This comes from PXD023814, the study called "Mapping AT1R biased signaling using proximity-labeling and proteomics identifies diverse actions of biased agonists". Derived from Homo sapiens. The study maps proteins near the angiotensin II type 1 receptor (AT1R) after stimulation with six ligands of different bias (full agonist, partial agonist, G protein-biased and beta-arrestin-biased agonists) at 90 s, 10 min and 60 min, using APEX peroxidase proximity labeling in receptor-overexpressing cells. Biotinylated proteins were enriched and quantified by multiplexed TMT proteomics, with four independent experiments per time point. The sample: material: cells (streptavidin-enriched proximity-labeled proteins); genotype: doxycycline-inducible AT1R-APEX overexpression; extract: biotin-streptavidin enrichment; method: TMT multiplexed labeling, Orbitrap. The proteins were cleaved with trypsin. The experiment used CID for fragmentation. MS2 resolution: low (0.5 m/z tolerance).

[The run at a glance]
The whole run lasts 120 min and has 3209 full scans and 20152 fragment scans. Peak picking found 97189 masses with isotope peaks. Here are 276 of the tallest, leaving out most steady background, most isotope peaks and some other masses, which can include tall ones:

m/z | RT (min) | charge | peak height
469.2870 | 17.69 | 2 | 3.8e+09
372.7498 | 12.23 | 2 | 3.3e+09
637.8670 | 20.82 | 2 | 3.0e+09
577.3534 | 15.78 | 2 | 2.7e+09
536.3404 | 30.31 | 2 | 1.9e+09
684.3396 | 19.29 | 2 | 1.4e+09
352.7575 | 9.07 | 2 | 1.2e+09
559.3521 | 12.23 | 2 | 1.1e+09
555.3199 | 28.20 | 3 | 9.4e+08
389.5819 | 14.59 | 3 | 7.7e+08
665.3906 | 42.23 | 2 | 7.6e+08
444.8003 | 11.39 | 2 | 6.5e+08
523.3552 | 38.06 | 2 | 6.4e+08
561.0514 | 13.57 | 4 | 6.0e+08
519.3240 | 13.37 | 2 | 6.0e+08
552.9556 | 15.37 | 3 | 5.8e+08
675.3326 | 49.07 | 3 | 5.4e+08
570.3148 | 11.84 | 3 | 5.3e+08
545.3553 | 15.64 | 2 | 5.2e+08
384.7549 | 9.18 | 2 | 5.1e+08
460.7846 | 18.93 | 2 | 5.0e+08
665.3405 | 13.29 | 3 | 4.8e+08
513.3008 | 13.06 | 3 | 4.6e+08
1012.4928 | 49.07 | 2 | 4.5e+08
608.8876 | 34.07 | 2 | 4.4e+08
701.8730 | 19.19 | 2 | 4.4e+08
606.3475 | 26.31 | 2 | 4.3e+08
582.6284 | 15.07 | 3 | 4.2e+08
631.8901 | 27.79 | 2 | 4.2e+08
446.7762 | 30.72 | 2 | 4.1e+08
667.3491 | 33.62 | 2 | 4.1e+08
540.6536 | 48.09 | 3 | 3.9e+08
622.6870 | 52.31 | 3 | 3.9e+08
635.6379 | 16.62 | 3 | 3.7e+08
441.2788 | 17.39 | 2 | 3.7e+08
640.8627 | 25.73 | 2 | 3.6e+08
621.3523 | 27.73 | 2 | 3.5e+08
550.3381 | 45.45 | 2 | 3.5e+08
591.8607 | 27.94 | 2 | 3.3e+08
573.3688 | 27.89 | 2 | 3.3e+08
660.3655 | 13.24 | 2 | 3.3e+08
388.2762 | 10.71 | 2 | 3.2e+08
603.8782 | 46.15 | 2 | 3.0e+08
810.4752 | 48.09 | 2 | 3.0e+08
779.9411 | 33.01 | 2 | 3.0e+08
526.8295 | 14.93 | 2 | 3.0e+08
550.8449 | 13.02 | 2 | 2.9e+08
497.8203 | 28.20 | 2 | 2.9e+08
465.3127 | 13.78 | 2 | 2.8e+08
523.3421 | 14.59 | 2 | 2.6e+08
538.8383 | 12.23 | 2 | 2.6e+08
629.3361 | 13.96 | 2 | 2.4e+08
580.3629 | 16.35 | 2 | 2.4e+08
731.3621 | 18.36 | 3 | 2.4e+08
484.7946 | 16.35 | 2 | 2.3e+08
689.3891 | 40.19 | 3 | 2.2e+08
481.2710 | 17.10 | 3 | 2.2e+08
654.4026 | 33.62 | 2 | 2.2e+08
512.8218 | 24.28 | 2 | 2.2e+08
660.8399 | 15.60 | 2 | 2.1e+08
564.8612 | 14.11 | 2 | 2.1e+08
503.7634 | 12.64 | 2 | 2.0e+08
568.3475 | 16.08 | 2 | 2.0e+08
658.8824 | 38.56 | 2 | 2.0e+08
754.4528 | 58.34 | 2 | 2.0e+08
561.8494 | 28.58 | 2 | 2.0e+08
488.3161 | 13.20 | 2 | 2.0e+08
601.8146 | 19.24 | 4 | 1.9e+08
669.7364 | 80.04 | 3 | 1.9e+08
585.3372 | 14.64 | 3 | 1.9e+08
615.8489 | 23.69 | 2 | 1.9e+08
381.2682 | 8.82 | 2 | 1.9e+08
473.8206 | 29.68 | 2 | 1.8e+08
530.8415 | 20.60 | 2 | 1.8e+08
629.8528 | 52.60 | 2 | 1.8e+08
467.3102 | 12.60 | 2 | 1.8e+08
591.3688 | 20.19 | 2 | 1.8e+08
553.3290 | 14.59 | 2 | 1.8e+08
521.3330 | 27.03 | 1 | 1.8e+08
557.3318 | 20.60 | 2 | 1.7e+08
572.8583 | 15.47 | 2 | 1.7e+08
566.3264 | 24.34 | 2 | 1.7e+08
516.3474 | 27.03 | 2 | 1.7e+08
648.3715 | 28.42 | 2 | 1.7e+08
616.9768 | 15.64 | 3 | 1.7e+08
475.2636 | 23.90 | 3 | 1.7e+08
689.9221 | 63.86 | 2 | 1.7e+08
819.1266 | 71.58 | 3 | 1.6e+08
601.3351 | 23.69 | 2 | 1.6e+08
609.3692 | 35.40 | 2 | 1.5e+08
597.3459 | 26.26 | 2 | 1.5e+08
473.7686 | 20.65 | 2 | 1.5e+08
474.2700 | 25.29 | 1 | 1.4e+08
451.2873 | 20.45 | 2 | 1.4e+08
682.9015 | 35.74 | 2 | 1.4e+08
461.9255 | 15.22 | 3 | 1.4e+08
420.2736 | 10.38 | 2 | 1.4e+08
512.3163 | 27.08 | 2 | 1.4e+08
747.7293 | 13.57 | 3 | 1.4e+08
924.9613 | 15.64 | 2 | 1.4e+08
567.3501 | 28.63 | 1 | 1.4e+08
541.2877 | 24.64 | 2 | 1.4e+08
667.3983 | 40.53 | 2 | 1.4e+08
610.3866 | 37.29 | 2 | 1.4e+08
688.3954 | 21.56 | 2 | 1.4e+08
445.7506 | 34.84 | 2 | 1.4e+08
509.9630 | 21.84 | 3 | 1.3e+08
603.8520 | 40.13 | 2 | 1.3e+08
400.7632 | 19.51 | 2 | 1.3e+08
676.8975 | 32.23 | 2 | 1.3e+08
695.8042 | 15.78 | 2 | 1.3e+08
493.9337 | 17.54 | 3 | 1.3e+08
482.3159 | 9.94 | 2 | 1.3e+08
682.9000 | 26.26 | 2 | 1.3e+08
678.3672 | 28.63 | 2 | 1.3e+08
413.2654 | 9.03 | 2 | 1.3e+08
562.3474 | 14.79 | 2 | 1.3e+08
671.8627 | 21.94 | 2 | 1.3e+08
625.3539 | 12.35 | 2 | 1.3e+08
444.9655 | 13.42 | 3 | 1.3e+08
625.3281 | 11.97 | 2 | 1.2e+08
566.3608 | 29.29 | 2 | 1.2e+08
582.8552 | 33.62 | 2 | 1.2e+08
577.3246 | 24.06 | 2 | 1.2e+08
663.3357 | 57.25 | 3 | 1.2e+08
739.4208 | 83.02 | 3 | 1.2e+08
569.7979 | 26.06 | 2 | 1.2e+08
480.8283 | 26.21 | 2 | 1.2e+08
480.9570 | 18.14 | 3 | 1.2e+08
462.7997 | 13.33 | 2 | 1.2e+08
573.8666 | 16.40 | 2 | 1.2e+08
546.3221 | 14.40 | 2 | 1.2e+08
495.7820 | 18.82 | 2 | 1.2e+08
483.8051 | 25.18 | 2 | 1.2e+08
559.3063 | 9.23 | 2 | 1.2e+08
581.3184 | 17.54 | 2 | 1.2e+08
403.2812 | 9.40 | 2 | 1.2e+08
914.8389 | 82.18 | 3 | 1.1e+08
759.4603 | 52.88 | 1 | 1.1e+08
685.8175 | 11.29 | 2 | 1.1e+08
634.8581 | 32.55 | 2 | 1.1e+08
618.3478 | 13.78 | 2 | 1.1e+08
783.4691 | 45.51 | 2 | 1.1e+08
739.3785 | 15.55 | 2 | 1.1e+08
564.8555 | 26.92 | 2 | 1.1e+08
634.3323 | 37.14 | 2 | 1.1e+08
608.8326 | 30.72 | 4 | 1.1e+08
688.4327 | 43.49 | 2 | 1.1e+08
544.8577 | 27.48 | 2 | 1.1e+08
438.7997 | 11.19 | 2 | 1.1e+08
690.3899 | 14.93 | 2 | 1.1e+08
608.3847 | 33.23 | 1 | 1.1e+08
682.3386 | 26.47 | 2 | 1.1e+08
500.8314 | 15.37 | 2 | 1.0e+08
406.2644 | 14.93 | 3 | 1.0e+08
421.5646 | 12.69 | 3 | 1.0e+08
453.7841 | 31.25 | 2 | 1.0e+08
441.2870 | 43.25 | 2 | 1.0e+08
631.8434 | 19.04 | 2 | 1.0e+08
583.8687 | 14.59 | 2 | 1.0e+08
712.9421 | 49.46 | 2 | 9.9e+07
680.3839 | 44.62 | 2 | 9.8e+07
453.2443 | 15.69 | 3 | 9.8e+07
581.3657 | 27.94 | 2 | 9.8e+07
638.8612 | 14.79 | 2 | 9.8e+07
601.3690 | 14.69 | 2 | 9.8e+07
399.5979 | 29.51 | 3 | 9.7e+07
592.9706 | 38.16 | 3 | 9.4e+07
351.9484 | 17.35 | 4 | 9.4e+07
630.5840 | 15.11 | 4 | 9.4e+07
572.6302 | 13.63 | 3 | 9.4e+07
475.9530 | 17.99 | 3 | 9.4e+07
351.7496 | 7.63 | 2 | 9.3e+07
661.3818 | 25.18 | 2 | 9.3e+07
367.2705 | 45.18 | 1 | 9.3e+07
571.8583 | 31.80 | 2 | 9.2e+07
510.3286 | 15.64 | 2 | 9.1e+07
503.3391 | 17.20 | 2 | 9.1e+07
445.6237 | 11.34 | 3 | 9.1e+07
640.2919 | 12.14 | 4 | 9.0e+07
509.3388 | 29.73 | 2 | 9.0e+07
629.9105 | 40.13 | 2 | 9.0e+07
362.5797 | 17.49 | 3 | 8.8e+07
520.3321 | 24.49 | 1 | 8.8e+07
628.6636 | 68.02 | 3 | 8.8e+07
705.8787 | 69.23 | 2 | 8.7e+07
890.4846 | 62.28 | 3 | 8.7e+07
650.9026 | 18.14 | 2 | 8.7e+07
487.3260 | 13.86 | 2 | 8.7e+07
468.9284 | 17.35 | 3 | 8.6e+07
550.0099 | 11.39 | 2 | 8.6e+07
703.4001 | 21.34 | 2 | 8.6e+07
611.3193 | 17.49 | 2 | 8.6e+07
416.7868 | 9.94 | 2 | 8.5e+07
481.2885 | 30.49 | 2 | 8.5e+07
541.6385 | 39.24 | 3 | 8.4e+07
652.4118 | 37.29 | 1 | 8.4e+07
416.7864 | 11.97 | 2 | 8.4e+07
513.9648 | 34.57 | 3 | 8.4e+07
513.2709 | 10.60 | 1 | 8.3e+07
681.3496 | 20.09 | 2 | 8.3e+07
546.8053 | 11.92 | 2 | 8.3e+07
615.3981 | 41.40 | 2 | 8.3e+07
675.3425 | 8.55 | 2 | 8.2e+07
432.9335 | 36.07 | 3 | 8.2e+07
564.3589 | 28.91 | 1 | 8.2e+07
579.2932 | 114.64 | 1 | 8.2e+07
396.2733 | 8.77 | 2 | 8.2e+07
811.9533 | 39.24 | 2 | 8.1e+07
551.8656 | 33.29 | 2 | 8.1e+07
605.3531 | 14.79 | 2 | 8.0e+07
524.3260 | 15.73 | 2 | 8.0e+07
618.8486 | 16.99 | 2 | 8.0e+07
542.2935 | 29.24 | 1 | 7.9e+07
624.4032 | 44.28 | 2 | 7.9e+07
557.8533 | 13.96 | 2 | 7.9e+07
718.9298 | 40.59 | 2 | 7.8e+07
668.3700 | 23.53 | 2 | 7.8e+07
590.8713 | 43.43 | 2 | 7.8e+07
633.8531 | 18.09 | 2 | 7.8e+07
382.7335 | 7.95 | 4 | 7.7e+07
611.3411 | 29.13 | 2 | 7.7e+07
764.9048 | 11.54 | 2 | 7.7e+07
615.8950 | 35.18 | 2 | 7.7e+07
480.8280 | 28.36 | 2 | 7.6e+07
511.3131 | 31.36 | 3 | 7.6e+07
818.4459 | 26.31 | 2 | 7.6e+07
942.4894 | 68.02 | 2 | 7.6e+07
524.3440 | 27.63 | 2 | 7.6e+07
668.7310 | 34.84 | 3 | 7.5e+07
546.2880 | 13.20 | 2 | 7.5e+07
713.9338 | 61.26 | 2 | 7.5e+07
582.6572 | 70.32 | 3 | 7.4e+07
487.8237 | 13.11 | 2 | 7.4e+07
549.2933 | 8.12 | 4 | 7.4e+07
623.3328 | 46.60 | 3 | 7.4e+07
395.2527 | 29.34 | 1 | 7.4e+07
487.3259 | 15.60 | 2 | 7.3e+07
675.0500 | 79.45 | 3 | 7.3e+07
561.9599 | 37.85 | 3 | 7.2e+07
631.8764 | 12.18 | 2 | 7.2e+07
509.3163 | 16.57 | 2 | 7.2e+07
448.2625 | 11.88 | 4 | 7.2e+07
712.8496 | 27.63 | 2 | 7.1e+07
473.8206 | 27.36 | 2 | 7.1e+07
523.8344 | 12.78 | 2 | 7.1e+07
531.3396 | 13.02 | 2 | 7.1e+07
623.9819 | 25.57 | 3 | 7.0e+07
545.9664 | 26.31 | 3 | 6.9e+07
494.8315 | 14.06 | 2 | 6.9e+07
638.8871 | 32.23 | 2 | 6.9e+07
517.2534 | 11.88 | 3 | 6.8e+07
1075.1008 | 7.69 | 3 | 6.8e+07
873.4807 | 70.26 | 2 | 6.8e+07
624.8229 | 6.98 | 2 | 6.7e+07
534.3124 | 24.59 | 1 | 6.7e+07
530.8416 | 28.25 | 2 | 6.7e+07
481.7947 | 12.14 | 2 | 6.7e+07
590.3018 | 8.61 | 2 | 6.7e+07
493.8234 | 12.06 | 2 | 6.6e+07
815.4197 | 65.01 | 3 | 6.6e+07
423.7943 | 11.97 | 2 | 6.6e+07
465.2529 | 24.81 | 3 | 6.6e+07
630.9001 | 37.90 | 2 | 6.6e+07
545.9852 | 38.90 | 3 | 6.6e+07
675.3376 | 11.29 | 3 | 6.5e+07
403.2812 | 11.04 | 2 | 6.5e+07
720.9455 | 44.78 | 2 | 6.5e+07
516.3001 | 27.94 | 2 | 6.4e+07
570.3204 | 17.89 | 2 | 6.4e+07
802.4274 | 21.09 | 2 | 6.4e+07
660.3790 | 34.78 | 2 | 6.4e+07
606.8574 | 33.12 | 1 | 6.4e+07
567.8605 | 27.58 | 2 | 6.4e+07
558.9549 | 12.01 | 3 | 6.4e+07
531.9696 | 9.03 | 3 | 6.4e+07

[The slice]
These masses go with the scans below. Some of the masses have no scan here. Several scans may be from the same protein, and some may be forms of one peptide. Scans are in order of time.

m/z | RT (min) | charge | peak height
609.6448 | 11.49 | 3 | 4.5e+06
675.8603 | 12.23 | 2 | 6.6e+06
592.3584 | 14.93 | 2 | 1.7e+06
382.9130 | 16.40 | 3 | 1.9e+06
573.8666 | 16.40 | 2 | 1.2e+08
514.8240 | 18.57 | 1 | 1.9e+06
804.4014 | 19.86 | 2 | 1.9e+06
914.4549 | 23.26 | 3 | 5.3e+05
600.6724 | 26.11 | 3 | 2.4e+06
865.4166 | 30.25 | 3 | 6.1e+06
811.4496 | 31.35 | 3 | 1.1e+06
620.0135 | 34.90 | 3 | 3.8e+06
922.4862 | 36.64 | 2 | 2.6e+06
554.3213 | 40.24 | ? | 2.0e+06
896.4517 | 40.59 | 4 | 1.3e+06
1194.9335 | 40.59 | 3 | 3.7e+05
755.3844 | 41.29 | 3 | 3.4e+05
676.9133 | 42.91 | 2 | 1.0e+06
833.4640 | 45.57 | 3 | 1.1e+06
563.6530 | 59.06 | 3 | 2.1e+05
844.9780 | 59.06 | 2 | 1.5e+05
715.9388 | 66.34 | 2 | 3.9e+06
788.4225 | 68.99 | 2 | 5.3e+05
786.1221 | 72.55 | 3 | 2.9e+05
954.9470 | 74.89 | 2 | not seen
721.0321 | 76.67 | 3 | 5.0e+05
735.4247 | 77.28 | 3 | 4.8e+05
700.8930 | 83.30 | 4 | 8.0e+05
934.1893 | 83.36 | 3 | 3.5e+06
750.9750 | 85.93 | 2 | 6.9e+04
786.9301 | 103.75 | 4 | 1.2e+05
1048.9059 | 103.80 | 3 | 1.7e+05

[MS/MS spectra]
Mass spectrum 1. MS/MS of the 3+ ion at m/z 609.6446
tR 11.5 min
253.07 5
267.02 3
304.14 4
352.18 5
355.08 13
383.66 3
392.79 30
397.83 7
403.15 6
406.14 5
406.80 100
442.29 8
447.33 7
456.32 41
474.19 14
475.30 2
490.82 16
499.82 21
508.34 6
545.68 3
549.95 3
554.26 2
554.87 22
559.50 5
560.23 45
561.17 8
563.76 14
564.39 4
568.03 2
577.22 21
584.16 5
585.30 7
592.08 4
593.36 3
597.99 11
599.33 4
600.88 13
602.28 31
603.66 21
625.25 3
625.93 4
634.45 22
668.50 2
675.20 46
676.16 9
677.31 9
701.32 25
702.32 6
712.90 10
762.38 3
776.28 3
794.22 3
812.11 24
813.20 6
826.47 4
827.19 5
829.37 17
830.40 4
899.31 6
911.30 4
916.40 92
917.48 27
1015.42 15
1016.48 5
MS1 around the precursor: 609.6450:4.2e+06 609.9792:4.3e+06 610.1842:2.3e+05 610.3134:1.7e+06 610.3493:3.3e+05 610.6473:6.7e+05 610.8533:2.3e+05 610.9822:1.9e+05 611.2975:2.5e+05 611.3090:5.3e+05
Proposed peptide: [TMT6plex]-TNDDHVSQVQAVER, 99%
Fragment matches: 304.14 [y2], 403.15 [y3], 406.80 [b5++], 456.32 [b6++], 474.19 [y4], 475.30 [y4 isotope], 490.82 [b7-H2O++], 499.82 [b7++ or y13+++], 508.34 [y9++], 554.87 [b8-H2O++], 560.23 [b3], 561.17 [b3 isotope], 563.76 [b8++], 577.22 [y10++], 602.28 [y5], 603.66 [parent-H2O+++], 634.45 [y11++], 675.20 [b4], 676.16 [b4 isotope], 701.32 [y6], 702.32 [y6 isotope], 712.90 [b11++], 762.38 [b12++], 829.37 [y7], 830.40 [y7 isotope], 911.30 [b6], 916.40 [y8], 917.48 [y8 isotope], 1015.42 [y9], 1016.48 [y9 isotope]

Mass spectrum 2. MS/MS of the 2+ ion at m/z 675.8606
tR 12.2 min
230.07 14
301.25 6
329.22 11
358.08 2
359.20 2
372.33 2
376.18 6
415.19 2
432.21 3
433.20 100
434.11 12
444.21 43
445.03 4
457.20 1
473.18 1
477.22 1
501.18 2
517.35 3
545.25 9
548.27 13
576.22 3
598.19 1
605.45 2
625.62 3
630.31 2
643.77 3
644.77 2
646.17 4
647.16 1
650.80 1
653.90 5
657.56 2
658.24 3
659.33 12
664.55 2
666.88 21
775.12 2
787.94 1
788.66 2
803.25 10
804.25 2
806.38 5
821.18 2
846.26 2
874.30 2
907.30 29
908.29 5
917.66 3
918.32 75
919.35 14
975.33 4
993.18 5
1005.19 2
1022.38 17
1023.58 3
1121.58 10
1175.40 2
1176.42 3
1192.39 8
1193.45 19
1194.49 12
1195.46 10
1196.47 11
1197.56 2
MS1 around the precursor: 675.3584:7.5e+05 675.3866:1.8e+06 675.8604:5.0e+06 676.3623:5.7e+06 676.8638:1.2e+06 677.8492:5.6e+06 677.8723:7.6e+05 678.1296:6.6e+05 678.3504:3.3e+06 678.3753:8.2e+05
Proposed peptide: [TMT6plex]-VDTEEDGK[TMT6plex], 98%
Fragment matches: 301.25 [a1], 329.22 [b1], 358.08 [y1-H2O], 376.18 [y1], 433.20 [y2], 434.11 [y2 isotope], 444.21 [b2], 445.03 [b2 isotope], 517.35 [a3], 545.25 [b3], 548.27 [y3], 659.33 [y4-H2O], 666.88 [parent-H2O++], 803.25 [b5], 804.25 [b5 isotope], 806.38 [y5], 907.30 [y6], 908.29 [y6 isotope], 918.32 [b6], 919.35 [b6 isotope], 975.33 [b7], 1022.38 [y7]

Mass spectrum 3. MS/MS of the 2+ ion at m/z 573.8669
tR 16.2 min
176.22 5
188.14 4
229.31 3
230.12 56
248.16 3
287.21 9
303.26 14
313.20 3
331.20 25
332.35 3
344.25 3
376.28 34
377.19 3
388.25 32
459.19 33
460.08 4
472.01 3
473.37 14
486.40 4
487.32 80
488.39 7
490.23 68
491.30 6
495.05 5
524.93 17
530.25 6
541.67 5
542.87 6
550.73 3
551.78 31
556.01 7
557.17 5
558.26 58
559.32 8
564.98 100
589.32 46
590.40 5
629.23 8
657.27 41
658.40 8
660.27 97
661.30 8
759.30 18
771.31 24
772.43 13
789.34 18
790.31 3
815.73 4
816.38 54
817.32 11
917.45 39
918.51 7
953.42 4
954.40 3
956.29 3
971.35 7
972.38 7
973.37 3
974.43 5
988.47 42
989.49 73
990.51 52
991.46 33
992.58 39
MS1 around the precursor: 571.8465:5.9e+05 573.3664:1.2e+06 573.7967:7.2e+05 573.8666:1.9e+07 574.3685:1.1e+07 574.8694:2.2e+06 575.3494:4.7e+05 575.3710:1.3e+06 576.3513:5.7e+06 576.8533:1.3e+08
Proposed peptide: [TMT6plex]-TGVAVNK[TMT6plex], 99%
Fragment matches: 303.26 [a1], 331.20 [b1], 376.28 [y1], 377.19 [y1 isotope], 388.25 [b2], 459.19 [a3], 473.37 [y2-NH3], 487.32 [b3], 488.39 [b3 isotope], 490.23 [y2], 491.30 [y2 isotope], 530.25 [a4], 558.26 [b4], 559.32 [b4 isotope], 564.98 [parent-H2O++], 589.32 [y3], 590.40 [y3 isotope], 657.27 [b5], 658.40 [b5 isotope], 660.27 [y4], 661.30 [y4 isotope], 759.30 [y5], 771.31 [b6], 772.43 [b6 isotope], 816.38 [y6], 817.32 [y6 isotope]

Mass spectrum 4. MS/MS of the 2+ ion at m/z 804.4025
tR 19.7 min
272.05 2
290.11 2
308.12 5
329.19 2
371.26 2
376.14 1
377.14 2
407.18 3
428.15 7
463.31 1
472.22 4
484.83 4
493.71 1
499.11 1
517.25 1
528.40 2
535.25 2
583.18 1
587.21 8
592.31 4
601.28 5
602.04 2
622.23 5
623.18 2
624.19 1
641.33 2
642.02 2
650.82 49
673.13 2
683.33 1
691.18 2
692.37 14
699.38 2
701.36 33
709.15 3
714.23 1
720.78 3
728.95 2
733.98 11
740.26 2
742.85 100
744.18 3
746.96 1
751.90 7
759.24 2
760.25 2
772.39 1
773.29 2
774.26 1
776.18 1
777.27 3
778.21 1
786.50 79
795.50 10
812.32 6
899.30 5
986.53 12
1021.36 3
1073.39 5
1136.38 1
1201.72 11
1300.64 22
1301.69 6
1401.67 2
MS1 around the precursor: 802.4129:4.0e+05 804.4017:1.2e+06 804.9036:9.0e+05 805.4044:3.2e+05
Proposed peptide: [TMT6plex]-LEDPQSSSQVTTS, 99%
Fragment matches: 308.12 [y3], 407.18 [y4], 472.22 [b2], 535.25 [y5], 587.21 [b3], 622.23 [y6], 623.18 [y6 isotope], 692.37 [y7-NH3], 709.15 [y7], 795.50 [parent-H2O++], 812.32 [b5], 899.30 [b6], 986.53 [b7], 1021.36 [y10], 1073.39 [b8], 1201.72 [b9], 1300.64 [b10], 1301.69 [b10 isotope], 1401.67 [b11]

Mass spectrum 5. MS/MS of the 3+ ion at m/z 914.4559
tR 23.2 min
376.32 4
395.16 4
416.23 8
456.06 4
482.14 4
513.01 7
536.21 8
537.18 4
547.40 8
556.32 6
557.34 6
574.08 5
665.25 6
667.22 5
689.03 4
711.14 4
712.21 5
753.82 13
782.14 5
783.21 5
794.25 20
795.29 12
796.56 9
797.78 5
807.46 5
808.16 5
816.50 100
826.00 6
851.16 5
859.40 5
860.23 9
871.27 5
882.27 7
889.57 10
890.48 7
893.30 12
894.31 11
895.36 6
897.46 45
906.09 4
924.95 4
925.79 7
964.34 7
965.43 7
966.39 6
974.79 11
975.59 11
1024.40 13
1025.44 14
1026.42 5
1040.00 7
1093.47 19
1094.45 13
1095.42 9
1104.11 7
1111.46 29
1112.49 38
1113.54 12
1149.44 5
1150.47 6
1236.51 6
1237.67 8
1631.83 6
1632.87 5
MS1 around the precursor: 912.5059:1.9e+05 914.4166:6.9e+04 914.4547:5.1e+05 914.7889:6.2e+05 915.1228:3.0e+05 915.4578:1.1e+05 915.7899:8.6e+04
Proposed peptide: [TMT6plex]-EQSHAEISPPAESGQAVEEC[Carbamidomethyl]K[TMT6plex], 99%
Fragment matches: 536.21 [y2], 574.08 [b3], 665.25 [y3], 711.14 [b4], 753.82 [b12++], 794.25 [y4], 795.29 [y4 isotope], 796.56 [b13++], 859.40 [y14++], 889.57 [b15++], 893.30 [y5 or b6-H2O], 924.95 [b16++], 964.34 [y6], 965.43 [b17-H2O++], 974.79 [b17++], 1024.40 [b7], 1093.47 [b8-H2O], 1111.46 [b8], 1149.44 [y8], 1236.51 [y9]

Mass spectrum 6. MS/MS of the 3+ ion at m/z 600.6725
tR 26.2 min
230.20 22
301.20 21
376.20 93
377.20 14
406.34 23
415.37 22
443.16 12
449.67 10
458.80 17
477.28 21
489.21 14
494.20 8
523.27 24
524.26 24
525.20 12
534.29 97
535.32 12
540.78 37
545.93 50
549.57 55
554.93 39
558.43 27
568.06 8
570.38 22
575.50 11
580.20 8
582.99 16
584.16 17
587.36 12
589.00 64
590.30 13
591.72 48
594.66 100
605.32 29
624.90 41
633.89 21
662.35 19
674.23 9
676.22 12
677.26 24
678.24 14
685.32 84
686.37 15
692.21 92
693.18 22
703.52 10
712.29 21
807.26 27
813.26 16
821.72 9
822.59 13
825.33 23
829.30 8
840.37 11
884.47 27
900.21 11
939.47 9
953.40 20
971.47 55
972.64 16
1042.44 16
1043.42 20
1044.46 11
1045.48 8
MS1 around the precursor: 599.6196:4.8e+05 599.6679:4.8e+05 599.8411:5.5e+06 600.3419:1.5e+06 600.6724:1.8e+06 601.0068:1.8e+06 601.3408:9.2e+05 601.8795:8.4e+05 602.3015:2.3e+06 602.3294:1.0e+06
Proposed peptide: [TMT6plex]-NLLDQASHSAGTK[TMT6plex], 99%
Fragment matches: 376.20 [y1], 377.20 [y1 isotope], 415.37 [y6++], 458.80 [y7++], 477.28 [y2], 494.20 [y8++], 534.29 [y3], 535.32 [y3 isotope], 545.93 [b8-H2O++], 554.93 [b8++], 558.43 [y9++], 570.38 [b3], 587.36 [y4-H2O], 594.66 [parent-H2O+++], 605.32 [y4], 624.90 [b10-H2O++], 633.89 [b10++], 662.35 [b11++], 685.32 [b4], 686.37 [b4 isotope], 692.21 [y5], 693.18 [y5 isotope], 884.47 [b6], 971.47 [b7], 972.64 [b7 isotope]

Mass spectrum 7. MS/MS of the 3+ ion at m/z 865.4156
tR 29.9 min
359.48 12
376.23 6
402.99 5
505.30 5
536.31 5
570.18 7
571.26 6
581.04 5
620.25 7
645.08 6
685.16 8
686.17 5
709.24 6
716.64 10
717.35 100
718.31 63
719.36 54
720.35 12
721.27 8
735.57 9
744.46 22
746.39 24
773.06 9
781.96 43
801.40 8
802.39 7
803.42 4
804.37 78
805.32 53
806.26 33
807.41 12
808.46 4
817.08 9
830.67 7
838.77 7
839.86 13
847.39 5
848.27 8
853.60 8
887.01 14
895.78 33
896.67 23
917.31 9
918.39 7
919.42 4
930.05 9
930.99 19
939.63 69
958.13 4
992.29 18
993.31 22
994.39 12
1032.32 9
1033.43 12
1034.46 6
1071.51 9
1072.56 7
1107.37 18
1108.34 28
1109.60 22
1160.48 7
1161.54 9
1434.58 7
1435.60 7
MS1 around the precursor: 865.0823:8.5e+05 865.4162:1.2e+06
Proposed peptide: [TMT6plex]-ETC[Carbamidomethyl]VSGEDPTQ[Deamidated]GADLSPDEK[TMT6plex], 75%; or [TMT6plex]-ETC[Carbamidomethyl]VSGEDPTQGADLSPDEK[TMT6plex] as its M+1 isotope, 5%
Either deamidation, or the instrument picked a heavier isotope.
Fragment matches, taking the likeliest candidate: 376.23 [y1], 505.30 [y2], 581.04 [y9++], 717.35 [y4], 735.57 [y12-H2O++], 744.46 [y12++], 746.39 [b12++], 773.06 [b13-H2O++], 781.96 [b13++], 804.37 [y5], 887.01 [b15-H2O++], 895.78 [b15++], 917.31 [y6], 939.63 [b16++], 992.29 [b7], 1032.32 [y7], 1107.37 [b8], 1160.48 [y9], 1434.58 [b11], 1435.60 [b11 isotope]

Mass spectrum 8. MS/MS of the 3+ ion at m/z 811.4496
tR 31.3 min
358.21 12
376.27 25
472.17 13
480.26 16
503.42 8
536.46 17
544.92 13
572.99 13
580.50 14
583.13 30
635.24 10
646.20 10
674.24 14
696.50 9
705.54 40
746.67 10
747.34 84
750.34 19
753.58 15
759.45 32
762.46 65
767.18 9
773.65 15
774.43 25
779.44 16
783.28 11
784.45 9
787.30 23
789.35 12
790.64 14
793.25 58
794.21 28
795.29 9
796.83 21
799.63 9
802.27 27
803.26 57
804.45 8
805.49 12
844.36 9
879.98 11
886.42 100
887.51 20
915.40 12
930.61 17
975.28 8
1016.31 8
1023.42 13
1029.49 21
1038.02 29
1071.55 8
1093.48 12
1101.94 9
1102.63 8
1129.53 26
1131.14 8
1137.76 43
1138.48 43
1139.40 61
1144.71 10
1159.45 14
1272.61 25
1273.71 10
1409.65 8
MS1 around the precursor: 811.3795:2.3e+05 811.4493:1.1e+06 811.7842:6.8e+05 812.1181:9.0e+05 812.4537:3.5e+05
Proposed peptide: [TMT6plex]-QNTTLGATQLSERPAC[Carbamidomethyl]VK[TMT6plex], 99%
Fragment matches: 358.21 [b1], 376.27 [y1], 472.17 [b2], 480.26 [y6++], 544.92 [y7++], 572.99 [b9++ or b3], 635.24 [y3], 674.24 [b4], 759.45 [y11++], 787.30 [b5], 803.26 [y5], 804.45 [y5 isotope], 805.49 [parent-H2O+++], 844.36 [b6], 879.98 [y14++], 915.40 [b7], 930.61 [y15++], 1016.31 [b8], 1038.02 [y17++], 1071.55 [y7-NH3]

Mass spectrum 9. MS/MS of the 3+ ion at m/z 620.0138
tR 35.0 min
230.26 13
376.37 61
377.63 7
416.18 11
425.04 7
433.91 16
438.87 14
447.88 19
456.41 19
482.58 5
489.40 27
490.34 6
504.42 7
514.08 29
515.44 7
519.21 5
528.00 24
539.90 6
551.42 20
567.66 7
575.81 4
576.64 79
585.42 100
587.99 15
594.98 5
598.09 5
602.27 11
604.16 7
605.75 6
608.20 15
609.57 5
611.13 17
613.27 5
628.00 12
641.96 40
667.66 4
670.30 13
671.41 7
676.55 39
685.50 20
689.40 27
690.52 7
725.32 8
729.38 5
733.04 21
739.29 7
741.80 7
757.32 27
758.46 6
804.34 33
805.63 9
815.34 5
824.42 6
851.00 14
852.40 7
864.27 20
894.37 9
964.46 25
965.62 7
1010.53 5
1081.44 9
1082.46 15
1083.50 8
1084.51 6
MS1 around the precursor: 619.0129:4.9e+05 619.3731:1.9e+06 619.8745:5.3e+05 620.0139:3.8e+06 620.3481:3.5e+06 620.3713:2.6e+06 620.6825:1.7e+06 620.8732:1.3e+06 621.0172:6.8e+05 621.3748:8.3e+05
Proposed peptide: [TMT6plex]-VANVGSHC[Carbamidomethyl]DLSLK[TMT6plex], 99%
Fragment matches: 376.37 [y1], 416.18 [y9+++], 438.87 [b7-H2O++], 447.88 [b7++], 489.40 [y2], 490.34 [y2 isotope], 514.08 [b3], 528.00 [b8++], 551.42 [y7++], 585.42 [b9++], 594.98 [y8++], 613.27 [b4], 641.96 [b10++], 670.30 [b5], 676.55 [b11-H2O++], 685.50 [b11++], 689.40 [y4], 690.52 [y4 isotope], 733.04 [b12-H2O++], 741.80 [b12++], 757.32 [b6], 758.46 [b6 isotope], 804.34 [y5], 894.37 [b7], 964.46 [y6], 965.62 [y6 isotope]

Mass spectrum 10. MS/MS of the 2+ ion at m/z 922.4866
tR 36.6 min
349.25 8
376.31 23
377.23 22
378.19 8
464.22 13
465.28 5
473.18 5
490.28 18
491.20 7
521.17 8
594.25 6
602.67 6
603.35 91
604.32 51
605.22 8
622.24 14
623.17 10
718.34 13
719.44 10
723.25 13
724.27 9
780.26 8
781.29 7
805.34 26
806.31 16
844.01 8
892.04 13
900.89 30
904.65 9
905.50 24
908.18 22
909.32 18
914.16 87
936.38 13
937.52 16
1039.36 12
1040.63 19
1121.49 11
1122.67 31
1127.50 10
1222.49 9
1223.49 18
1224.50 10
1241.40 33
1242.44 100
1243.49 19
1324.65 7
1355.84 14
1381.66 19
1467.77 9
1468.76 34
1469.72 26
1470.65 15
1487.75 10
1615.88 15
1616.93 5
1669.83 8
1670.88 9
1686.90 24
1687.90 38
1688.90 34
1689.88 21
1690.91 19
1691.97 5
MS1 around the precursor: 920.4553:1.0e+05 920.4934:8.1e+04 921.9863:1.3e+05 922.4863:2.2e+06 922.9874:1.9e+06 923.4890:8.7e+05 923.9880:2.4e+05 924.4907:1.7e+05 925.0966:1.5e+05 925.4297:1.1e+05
Proposed peptide: [TMT6plex]-FSGTTGQMSDLNK[TMT6plex], 99%
Fragment matches: 349.25 [a1], 376.31 [y1], 464.22 [b2], 465.28 [b2 isotope], 473.18 [y2-NH3], 490.28 [y2], 491.20 [y2 isotope], 521.17 [b3], 594.25 [a4], 603.35 [y3], 622.24 [b4], 718.34 [y4], 723.25 [b5], 780.26 [b6], 805.34 [y5], 806.31 [y5 isotope], 936.38 [y6], 1039.36 [b8], 1121.49 [y8], 1222.49 [y9], 1223.49 [b10-H2O], 1241.40 [b10], 1467.77 [y12], 1468.76 [b12], 1469.72 [b12 isotope]

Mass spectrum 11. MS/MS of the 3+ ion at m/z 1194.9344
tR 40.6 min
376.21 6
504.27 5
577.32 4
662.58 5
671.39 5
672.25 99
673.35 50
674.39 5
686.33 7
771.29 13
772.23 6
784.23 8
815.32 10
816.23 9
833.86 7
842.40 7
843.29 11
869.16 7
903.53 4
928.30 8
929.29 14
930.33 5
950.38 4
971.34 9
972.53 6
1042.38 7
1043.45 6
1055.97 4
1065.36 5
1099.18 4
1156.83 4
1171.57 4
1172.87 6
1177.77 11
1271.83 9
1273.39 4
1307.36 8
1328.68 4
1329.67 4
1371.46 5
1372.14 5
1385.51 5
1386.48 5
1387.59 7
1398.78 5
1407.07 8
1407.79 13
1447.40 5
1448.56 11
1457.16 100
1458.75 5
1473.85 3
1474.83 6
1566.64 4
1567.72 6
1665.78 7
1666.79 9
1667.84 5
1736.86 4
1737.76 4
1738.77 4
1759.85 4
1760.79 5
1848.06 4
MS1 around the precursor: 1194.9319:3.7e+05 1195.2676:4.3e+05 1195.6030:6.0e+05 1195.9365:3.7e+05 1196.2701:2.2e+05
Proposed peptide: [TMT6plex]-DEIVEIHEENEVASGTQSGGTEAEAVPAQK[TMT6plex], 99%
Fragment matches: 376.21 [y1], 504.27 [y2], 672.25 [y4], 673.35 [y4 isotope], 686.33 [b4], 771.29 [y5], 772.23 [y5 isotope], 784.23 [b11++], 815.32 [b5], 842.40 [y6], 843.29 [y15-NH3++ or y15-H2O++], 928.30 [b6], 971.34 [y7], 972.53 [y7 isotope], 1042.38 [y8], 1065.36 [b7], 1099.18 [b18++], 1171.57 [y9], 1386.48 [y12], 1407.07 [b25++], 1566.64 [b11], 1665.78 [b12], 1736.86 [b13], 1737.76 [b13 isotope], 1759.85 [y16]

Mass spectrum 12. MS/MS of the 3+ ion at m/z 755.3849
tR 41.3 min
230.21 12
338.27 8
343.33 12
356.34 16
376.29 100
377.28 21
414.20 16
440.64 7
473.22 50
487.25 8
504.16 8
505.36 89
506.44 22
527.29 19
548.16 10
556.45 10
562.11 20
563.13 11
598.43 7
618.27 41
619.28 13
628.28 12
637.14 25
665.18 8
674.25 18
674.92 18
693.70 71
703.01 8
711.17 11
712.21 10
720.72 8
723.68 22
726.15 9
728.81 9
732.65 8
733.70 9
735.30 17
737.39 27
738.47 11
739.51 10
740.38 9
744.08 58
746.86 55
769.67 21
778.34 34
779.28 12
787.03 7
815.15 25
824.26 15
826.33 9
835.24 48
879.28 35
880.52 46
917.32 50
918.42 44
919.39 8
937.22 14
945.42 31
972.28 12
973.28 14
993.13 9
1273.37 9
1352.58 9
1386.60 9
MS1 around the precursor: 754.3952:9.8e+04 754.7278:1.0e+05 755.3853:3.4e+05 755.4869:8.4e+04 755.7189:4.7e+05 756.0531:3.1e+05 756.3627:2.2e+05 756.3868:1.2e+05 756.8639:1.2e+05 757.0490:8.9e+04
Proposed peptide: [TMT6plex]-SASSPEEPEEITC[Carbamidomethyl]LEK[TMT6plex], 99%
Fragment matches: 376.29 [y1], 377.28 [y1 isotope], 440.64 [y5++], 487.25 [y2-H2O], 505.36 [y2], 506.44 [y2 isotope], 562.11 [b4], 618.27 [y3], 619.28 [y3 isotope], 637.14 [b10++], 674.25 [y9++], 693.70 [b11++], 744.08 [b12++], 778.34 [y4], 779.28 [y4 isotope], 824.26 [b13++], 879.28 [y5], 880.52 [b14++], 917.32 [b7], 945.42 [b15++]

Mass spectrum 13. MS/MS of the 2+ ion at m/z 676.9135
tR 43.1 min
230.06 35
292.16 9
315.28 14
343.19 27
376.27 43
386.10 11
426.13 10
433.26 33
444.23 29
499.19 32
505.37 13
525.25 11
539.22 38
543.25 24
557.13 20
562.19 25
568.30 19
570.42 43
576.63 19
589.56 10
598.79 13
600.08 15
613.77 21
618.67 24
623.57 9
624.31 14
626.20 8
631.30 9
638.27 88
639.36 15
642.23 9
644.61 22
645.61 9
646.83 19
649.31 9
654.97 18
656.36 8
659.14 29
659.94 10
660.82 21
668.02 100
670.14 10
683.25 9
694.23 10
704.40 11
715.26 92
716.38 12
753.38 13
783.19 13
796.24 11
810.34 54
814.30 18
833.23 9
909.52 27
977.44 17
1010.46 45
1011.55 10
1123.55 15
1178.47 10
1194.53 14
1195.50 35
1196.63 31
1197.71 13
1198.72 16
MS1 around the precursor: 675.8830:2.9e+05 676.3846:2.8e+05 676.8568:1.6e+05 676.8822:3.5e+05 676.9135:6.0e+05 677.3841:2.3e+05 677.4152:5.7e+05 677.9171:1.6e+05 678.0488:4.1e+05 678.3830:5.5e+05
Proposed peptide: [TMT6plex]-LTVGDVYK[TMT6plex], 99%
Fragment matches: 343.19 [b1], 376.27 [y1], 426.13 [b2-H2O], 444.23 [b2], 525.25 [b3-H2O], 539.22 [y2], 543.25 [b3], 638.27 [y3], 639.36 [y3 isotope], 668.02 [parent-H2O++], 715.26 [b5], 716.38 [b5 isotope], 753.38 [y4], 810.34 [y5], 814.30 [b6], 909.52 [y6], 977.44 [b7], 1010.46 [y7], 1011.55 [y7 isotope]

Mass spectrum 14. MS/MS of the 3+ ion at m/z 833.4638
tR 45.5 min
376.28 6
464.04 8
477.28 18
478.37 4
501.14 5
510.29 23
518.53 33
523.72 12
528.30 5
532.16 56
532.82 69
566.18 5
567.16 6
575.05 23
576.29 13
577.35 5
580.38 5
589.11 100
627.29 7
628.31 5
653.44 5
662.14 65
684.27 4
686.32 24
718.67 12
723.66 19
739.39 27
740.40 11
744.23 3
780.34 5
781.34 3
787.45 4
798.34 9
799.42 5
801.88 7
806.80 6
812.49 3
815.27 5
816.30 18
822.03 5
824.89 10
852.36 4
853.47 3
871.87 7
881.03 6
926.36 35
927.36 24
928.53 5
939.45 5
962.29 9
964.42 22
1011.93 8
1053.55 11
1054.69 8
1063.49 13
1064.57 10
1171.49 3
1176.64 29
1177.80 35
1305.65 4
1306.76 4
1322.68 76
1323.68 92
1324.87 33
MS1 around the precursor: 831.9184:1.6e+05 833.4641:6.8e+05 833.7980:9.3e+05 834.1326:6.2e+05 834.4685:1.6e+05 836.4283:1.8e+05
Proposed peptide: [TMT6plex]-IAGGVGNQHIPGDNSIYVTK[TMT6plex], 99%
Fragment matches: 376.28 [y1], 477.28 [y2], 478.37 [y2 isotope], 510.29 [b4-H2O], 528.30 [b4], 532.16 [b9++], 576.29 [y3], 577.35 [y3 isotope], 589.11 [b10++], 627.29 [b5], 662.14 [y10++], 684.27 [b6], 718.67 [y11++], 723.66 [b13++], 739.39 [y4], 740.40 [y4 isotope], 798.34 [b7], 799.42 [b7 isotope], 852.36 [y5], 926.36 [b8], 927.36 [b8 isotope], 939.45 [y6], 962.29 [b17++], 1053.55 [y7], 1054.69 [y7 isotope], 1063.49 [b9], 1064.57 [b9 isotope], 1176.64 [b10], 1305.65 [y10-NH3], 1306.76 [y10-NH3 isotope], 1322.68 [y10]

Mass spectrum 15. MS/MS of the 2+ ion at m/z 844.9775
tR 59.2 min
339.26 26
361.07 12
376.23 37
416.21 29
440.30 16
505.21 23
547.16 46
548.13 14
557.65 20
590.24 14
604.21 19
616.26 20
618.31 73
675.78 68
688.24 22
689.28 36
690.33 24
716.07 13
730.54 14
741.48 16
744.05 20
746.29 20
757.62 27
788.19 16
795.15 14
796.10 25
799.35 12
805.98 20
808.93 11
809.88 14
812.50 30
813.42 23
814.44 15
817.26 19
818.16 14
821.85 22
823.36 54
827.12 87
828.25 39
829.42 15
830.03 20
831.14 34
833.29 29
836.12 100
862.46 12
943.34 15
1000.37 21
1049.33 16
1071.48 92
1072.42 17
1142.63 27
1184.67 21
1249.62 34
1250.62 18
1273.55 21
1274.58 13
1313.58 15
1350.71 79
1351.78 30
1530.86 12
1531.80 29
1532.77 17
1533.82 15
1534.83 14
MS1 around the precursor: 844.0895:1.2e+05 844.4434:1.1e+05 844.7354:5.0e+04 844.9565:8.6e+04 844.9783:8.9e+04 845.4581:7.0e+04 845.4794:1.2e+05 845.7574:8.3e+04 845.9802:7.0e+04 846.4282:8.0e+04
Proposed peptide: [TMT6plex]-WMAPEVAAVEK[TMT6plex], 99%
Fragment matches: 376.23 [y1], 416.21 [b1], 505.21 [y2], 547.16 [b2], 548.13 [b2 isotope], 590.24 [a3], 604.21 [y3], 618.31 [b3], 746.29 [y5], 836.12 [parent-H2O++], 943.34 [b6], 1071.48 [y8], 1072.42 [y8 isotope], 1142.63 [y9], 1184.67 [b9], 1273.55 [y10], 1274.58 [y10 isotope], 1313.58 [b10]

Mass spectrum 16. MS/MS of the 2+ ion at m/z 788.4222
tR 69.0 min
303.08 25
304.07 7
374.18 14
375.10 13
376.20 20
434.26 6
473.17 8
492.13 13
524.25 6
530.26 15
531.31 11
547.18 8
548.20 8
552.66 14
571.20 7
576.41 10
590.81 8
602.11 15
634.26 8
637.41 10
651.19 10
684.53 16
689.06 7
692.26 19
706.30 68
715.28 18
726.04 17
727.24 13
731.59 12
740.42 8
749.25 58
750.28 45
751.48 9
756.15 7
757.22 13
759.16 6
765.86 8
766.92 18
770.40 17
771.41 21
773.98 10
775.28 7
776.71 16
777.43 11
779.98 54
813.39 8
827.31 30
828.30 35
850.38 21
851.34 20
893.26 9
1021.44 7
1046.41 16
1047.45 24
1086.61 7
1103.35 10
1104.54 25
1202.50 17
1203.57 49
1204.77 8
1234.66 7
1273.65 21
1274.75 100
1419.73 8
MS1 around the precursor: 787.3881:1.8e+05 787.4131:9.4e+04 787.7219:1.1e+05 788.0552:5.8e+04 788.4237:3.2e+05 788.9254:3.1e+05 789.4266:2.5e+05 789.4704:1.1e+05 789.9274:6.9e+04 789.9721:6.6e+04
Proposed peptide: [TMT6plex]-GFLSDTPVGVAHF, 99%
Fragment matches: 303.08 [y2], 374.18 [y3], 434.26 [b2], 473.17 [y4], 530.26 [y5], 547.18 [b3], 634.26 [b4], 706.30 [b12++], 749.25 [b5], 827.31 [y8], 850.38 [b6], 1046.41 [b8], 1103.35 [b9], 1202.50 [b10], 1273.65 [b11]

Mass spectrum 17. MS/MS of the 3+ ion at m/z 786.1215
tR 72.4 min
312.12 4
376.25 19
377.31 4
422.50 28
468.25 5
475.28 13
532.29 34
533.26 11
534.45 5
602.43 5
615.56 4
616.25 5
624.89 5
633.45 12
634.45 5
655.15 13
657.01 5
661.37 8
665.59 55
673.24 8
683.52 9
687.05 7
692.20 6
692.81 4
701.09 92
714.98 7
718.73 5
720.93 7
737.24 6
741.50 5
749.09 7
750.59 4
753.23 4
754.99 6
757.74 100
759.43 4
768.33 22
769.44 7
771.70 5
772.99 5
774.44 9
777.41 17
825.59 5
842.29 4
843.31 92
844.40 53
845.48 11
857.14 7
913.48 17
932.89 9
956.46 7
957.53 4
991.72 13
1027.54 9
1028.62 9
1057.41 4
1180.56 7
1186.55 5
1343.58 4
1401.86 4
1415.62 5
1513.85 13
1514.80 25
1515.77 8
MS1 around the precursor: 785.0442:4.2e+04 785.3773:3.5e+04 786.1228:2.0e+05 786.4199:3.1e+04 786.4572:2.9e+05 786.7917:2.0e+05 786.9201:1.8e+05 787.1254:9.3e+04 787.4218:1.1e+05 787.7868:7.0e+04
Proposed peptide: [TMT6plex]-ISLETNNNDVAIPLTGVK[TMT6plex], 90%
Fragment matches: 376.25 [y1], 377.31 [y1 isotope], 422.50 [y6++], 475.28 [y2], 532.29 [y3], 533.26 [y3 isotope], 633.45 [y4], 634.45 [y4 isotope], 665.59 [b10++], 701.09 [b11++], 757.74 [b12++], 825.59 [y6-H2O], 843.31 [y6 or y14++], 913.48 [b15++], 932.89 [b16-H2O++ or b16-NH3++], 956.46 [y7], 957.53 [y7 isotope], 1027.54 [y8], 1513.85 [b12]

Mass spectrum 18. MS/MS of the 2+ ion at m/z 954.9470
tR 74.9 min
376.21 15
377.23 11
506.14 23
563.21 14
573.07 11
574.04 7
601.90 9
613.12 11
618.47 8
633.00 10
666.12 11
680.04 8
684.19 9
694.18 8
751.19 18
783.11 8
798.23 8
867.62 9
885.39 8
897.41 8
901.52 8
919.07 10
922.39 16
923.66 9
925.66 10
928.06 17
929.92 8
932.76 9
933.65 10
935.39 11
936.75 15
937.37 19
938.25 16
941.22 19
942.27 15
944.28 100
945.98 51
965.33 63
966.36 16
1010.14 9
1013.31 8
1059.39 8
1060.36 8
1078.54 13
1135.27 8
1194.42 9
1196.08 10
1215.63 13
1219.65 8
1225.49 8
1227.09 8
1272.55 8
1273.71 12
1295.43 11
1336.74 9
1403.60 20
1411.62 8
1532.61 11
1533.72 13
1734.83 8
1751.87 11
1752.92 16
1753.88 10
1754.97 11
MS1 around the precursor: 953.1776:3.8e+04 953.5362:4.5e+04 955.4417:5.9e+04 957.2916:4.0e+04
Proposed peptide: [TMT6plex]-FEGMGVDLFGEC[Carbamidomethyl]YR, 99%
Fragment matches: 506.14 [b2], 563.21 [b3], 666.12 [y5-H2O or a4], 684.19 [y5], 694.18 [b4], 751.19 [b5], 944.28 [y7], 945.98 [parent-H2O++], 965.33 [b7], 966.36 [b7 isotope], 1059.39 [y8], 1078.54 [b8], 1215.63 [y10], 1225.49 [b9], 1403.60 [y12], 1411.62 [b11], 1532.61 [y13], 1734.83 [b13]

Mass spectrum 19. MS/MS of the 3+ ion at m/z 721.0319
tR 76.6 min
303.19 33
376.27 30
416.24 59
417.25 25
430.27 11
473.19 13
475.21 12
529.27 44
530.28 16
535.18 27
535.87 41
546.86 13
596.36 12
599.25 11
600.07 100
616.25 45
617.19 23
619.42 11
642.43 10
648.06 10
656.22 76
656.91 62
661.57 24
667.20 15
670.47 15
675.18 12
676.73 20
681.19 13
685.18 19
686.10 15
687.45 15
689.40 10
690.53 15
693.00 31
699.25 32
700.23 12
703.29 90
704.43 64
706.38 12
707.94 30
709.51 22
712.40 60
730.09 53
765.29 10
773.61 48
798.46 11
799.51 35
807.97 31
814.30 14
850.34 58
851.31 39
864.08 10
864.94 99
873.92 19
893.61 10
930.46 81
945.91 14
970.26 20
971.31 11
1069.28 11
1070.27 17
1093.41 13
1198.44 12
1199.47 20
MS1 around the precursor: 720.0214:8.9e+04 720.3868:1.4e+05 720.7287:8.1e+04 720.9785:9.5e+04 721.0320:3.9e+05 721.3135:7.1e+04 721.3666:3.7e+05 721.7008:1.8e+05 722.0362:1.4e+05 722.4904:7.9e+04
Proposed peptide: [TMT6plex]-YC[Carbamidomethyl]SSDQVEIFSSLLQR, 99%
Fragment matches: 303.19 [y2], 416.24 [y3], 529.27 [y4], 530.28 [y4 isotope], 535.18 [b2-H2O or b7++], 546.86 [y9++], 596.36 [y10++], 599.25 [y5-NH3], 600.07 [b8++], 616.25 [y5], 617.19 [y5 isotope], 656.22 [b9++], 703.29 [y6], 730.09 [b10++], 773.61 [b11++], 807.97 [b12-H2O++], 814.30 [a5], 850.34 [y7], 851.31 [y7 isotope], 930.46 [b14++], 970.26 [b6], 971.31 [b6 isotope], 1069.28 [b7], 1198.44 [b8]

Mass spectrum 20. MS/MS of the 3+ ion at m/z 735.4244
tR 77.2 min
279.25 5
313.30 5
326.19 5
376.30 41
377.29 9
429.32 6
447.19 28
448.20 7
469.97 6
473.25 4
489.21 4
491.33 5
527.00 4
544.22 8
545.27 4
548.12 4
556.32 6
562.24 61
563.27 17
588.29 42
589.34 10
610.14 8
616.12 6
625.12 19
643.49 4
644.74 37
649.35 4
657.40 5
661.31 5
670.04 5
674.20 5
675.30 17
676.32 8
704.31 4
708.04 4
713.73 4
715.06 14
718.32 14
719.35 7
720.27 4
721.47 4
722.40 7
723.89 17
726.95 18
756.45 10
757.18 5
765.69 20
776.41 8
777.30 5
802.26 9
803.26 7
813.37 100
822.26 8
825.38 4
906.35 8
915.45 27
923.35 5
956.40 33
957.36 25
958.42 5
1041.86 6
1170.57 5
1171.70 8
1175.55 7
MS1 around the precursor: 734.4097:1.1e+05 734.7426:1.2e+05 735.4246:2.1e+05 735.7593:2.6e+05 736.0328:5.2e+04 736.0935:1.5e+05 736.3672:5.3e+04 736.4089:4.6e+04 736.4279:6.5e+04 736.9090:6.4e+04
Proposed peptide: [TMT6plex]-TTGVPASLPVEFTIDAK[TMT6plex], 99%
Fragment matches: 376.30 [y1], 377.29 [y1 isotope], 429.32 [y2-H2O], 447.19 [y2], 448.20 [y2 isotope], 489.21 [b3], 544.22 [y3-H2O], 562.24 [y3], 563.27 [y3 isotope], 588.29 [b4], 589.34 [b4 isotope], 625.12 [y9++], 675.30 [y4], 676.32 [y4 isotope], 715.06 [b12++], 756.45 [b6 or b13-H2O++], 765.69 [b13++], 776.41 [y5], 777.30 [y5 isotope], 813.37 [b14-H2O++], 825.38 [b7-H2O], 915.45 [b16++], 956.40 [b8], 957.36 [b8 isotope]

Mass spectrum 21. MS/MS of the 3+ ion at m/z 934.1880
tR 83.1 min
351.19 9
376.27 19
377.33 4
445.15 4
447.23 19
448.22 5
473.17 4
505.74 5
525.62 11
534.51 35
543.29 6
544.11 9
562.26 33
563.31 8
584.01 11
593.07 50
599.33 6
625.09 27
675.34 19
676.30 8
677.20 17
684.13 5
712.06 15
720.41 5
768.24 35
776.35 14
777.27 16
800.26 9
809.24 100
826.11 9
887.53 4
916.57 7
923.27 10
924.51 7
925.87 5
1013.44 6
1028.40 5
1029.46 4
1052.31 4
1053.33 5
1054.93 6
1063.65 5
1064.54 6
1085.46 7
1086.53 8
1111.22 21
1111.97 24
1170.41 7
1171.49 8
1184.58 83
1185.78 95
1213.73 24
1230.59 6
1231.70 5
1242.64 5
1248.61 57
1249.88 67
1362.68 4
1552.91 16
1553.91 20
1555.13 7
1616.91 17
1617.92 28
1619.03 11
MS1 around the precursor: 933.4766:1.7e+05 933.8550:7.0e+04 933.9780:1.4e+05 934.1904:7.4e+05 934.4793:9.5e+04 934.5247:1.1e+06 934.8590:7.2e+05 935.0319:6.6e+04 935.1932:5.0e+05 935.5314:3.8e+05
Compared with scan 20, the neutral mass is about 596.29 Da heavier. Recurring here: scan 20's y1, y2, y3, y4, y5 and y9++. Shifted by that mass, divided by the ion's charge: scan 20's b3 to 1085.46 (b10 here), b4 to 1184.58 (b11 here), b8 to 1552.91 (b15 here), b12++ to 1013.44 (b19++ here), b13++ to 1063.65 (b20++ here).
Proposed peptide: [TMT6plex]-ASGPGLNTTGVPASLPVEFTIDAK[TMT6plex], 99%
Fragment matches: 376.27 [y1], 377.33 [y1 isotope], 445.15 [b3], 447.23 [y2], 448.22 [y2 isotope], 562.26 [y3], 563.31 [y3 isotope], 599.33 [b5], 625.09 [y9++], 675.34 [y4], 676.30 [y4 isotope], 677.20 [b13++], 720.41 [b14++], 776.35 [y5], 777.27 [b15++], 809.24 [y13++], 1013.44 [b19++], 1028.40 [b9], 1063.65 [b20++], 1085.46 [b10], 1111.22 [b21-H2O++], 1184.58 [b11], 1230.59 [y9-H2O], 1231.70 [y9-H2O isotope], 1248.61 [y9], 1552.91 [b15], 1616.91 [y13]

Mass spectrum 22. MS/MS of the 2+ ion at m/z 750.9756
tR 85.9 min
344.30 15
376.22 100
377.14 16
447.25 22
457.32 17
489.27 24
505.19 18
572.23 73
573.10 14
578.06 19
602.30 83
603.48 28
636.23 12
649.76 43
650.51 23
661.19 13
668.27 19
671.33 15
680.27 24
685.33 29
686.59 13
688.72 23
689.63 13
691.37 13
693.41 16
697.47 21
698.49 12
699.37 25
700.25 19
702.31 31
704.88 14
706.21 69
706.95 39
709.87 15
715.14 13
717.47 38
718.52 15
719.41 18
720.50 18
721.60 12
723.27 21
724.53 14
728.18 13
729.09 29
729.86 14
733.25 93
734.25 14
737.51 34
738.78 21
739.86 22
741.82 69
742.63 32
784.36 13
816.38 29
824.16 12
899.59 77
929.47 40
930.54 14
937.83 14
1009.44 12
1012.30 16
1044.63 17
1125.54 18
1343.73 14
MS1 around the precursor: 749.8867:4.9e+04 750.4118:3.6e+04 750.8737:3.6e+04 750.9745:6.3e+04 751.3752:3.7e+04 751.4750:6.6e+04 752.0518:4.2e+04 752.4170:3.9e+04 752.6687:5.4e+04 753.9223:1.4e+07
Proposed peptide: [TMT6plex]-NLDIVDLLK[TMT6plex], 99%
Fragment matches: 344.30 [b1], 376.22 [y1], 377.14 [y1 isotope], 457.32 [b2], 489.27 [y2], 572.23 [b3], 573.10 [b3 isotope], 602.30 [y3], 603.48 [y3 isotope], 668.27 [b4-NH3], 685.33 [b4], 699.37 [y4-H2O], 717.47 [y4], 718.52 [y4 isotope], 741.82 [parent-H2O++], 784.36 [b5], 816.38 [y5], 899.59 [b6], 929.47 [y6], 930.54 [y6 isotope], 1044.63 [y7], 1125.54 [b8]

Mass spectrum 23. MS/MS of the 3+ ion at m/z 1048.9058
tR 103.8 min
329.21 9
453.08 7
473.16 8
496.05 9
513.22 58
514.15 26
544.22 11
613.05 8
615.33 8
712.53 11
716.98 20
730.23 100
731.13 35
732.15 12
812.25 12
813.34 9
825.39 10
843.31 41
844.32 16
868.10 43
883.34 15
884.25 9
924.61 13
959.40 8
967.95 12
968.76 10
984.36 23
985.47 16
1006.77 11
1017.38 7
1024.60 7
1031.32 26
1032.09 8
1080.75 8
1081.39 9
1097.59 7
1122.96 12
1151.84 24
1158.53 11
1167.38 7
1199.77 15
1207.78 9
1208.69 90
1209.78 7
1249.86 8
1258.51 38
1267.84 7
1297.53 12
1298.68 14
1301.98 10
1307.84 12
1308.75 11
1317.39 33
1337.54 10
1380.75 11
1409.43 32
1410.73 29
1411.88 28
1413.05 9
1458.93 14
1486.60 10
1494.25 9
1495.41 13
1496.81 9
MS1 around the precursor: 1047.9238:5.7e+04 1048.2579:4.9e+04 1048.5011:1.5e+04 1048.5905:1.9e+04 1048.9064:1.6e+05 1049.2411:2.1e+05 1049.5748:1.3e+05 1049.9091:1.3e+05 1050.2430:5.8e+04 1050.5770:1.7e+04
Proposed peptide: [TMT6plex]-VGSAADIPINISETDLSLLTATVVPPSGR + a sodium ion in place of a proton (+21.982 Da) (site open), 90%
Fragment matches: 329.21 [b1], 473.16 [b3], 513.22 [y5], 514.15 [y5 isotope], 544.22 [b4], 615.33 [b5], 730.23 [b6], 731.13 [b6 isotope], 812.25 [y8], 825.39 [b7-H2O], 843.31 [b7], 844.32 [b7 isotope], 868.10 [b15++], 883.34 [y9], 884.25 [y9 isotope], 967.95 [b17++], 984.36 [y10], 985.47 [y10 isotope], 1024.60 [b18++], 1081.39 [b19++], 1097.59 [y11], 1151.84 [y22++], 1258.51 [b23-H2O++], 1297.53 [y13], 1410.73 [y14], 1411.88 [y14 isotope]

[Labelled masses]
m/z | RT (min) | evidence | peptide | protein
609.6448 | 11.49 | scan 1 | [TMT6plex]-TNDDHVSQVQAVER | IQSEC2
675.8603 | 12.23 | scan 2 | [TMT6plex]-VDTEEDGK[TMT6plex] | AKAP12
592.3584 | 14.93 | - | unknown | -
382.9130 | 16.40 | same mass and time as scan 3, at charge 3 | [TMT6plex]-TGVAVNK[TMT6plex] | FLNA
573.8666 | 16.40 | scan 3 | [TMT6plex]-TGVAVNK[TMT6plex] | FLNA
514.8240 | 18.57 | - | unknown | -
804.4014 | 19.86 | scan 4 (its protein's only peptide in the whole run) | [TMT6plex]-LEDPQSSSQVTTS | SLC19A2 (rests on one peptide)
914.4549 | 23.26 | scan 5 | [TMT6plex]-EQSHAEISPPAESGQAVEEC[Carbamidomethyl]K[TMT6plex] | AKAP12
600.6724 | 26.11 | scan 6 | [TMT6plex]-NLLDQASHSAGTK[TMT6plex] | TRPM4
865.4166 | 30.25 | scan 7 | [TMT6plex]-ETC[Carbamidomethyl]VSGEDPTQ[Deamidated]GADLSPDEK[TMT6plex] (uncertain) | AKAP12, if the peptide is right
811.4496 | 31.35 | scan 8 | [TMT6plex]-QNTTLGATQLSERPAC[Carbamidomethyl]VK[TMT6plex] | PI4KA
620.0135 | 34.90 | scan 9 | [TMT6plex]-VANVGSHC[Carbamidomethyl]DLSLK[TMT6plex] | FLNA
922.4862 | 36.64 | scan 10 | [TMT6plex]-FSGTTGQMSDLNK[TMT6plex] | PI4KA
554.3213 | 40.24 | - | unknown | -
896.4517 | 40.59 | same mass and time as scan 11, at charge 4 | [TMT6plex]-DEIVEIHEENEVASGTQSGGTEAEAVPAQK[TMT6plex] | AKAP12
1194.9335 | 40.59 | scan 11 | [TMT6plex]-DEIVEIHEENEVASGTQSGGTEAEAVPAQK[TMT6plex] | AKAP12
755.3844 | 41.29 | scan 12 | [TMT6plex]-SASSPEEPEEITC[Carbamidomethyl]LEK[TMT6plex] | AKAP12
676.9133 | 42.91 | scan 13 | [TMT6plex]-LTVGDVYK[TMT6plex] | PARG
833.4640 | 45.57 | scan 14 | [TMT6plex]-IAGGVGNQHIPGDNSIYVTK[TMT6plex] | DLG1 (or a close relative)
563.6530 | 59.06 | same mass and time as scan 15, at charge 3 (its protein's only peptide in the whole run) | [TMT6plex]-WMAPEVAAVEK[TMT6plex] | MAP4K5 (rests on one peptide)
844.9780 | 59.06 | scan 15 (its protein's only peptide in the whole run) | [TMT6plex]-WMAPEVAAVEK[TMT6plex] | MAP4K5 (rests on one peptide)
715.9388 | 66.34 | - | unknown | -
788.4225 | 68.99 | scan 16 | [TMT6plex]-GFLSDTPVGVAHF | IQSEC2
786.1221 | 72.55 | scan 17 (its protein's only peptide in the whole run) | [TMT6plex]-ISLETNNNDVAIPLTGVK[TMT6plex] | LRP5 (rests on one peptide)
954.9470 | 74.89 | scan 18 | [TMT6plex]-FEGMGVDLFGEC[Carbamidomethyl]YR | TRPM4
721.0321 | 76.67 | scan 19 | [TMT6plex]-YC[Carbamidomethyl]SSDQVEIFSSLLQR | PI4KA (or a close relative)
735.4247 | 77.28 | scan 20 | [TMT6plex]-TTGVPASLPVEFTIDAK[TMT6plex] | FLNA
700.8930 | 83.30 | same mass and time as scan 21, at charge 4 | [TMT6plex]-ASGPGLNTTGVPASLPVEFTIDAK[TMT6plex] | FLNA
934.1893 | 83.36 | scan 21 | [TMT6plex]-ASGPGLNTTGVPASLPVEFTIDAK[TMT6plex] | FLNA
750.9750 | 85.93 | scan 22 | [TMT6plex]-NLDIVDLLK[TMT6plex] | RHOBTB3
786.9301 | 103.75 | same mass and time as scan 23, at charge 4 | [TMT6plex]-VGSAADIPINISETDLSLLTATVVPPSGR, carrying a sodium ion in place of a proton (+21.982 Da) at an undetermined site | FLNA
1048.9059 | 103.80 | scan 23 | [TMT6plex]-VGSAADIPINISETDLSLLTATVVPPSGR with a sodium ion in place of a proton (+21.982 Da) (unlocalised) | FLNA

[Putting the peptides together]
- Scans 1 and 16: 2 peptides of IQ motif and SEC7 domain-containing protein 2 (IQSEC2, Q5JU85). These scans cover residues 779-791 and 943-956 of its 1488 residues.
- Scans 2, 5, 11 and 12: 4 peptides of A-kinase anchor protein 12 (AKAP12, Q02952). These scans cover residues 246-266, 335-342, 566-581 and 1189-1218 of its 1782 residues. Scan 7 may belong here too.
- Scans 3, 9, 20, 21 and 23: 5 peptides of Filamin-A (FLNA, P21333). These scans cover residues 685-691, 1550-1573, 1965-1993 and 2153-2165 of its 2647 residues.
- Scans 6 and 18: 2 peptides of Transient receptor potential cation channel subfamily M member 4 (TRPM4, Q8TD43). These scans cover residues 475-487 and 619-632 of its 1214 residues.
- Scans 8, 10 and 19: 3 peptides of Phosphatidylinositol 4-kinase alpha (PI4KA, P42356). These scans cover residues 1116-1133, 1159-1171 and 1311-1326 of its 2102 residues. 1 of the peptides could also come from a close relative.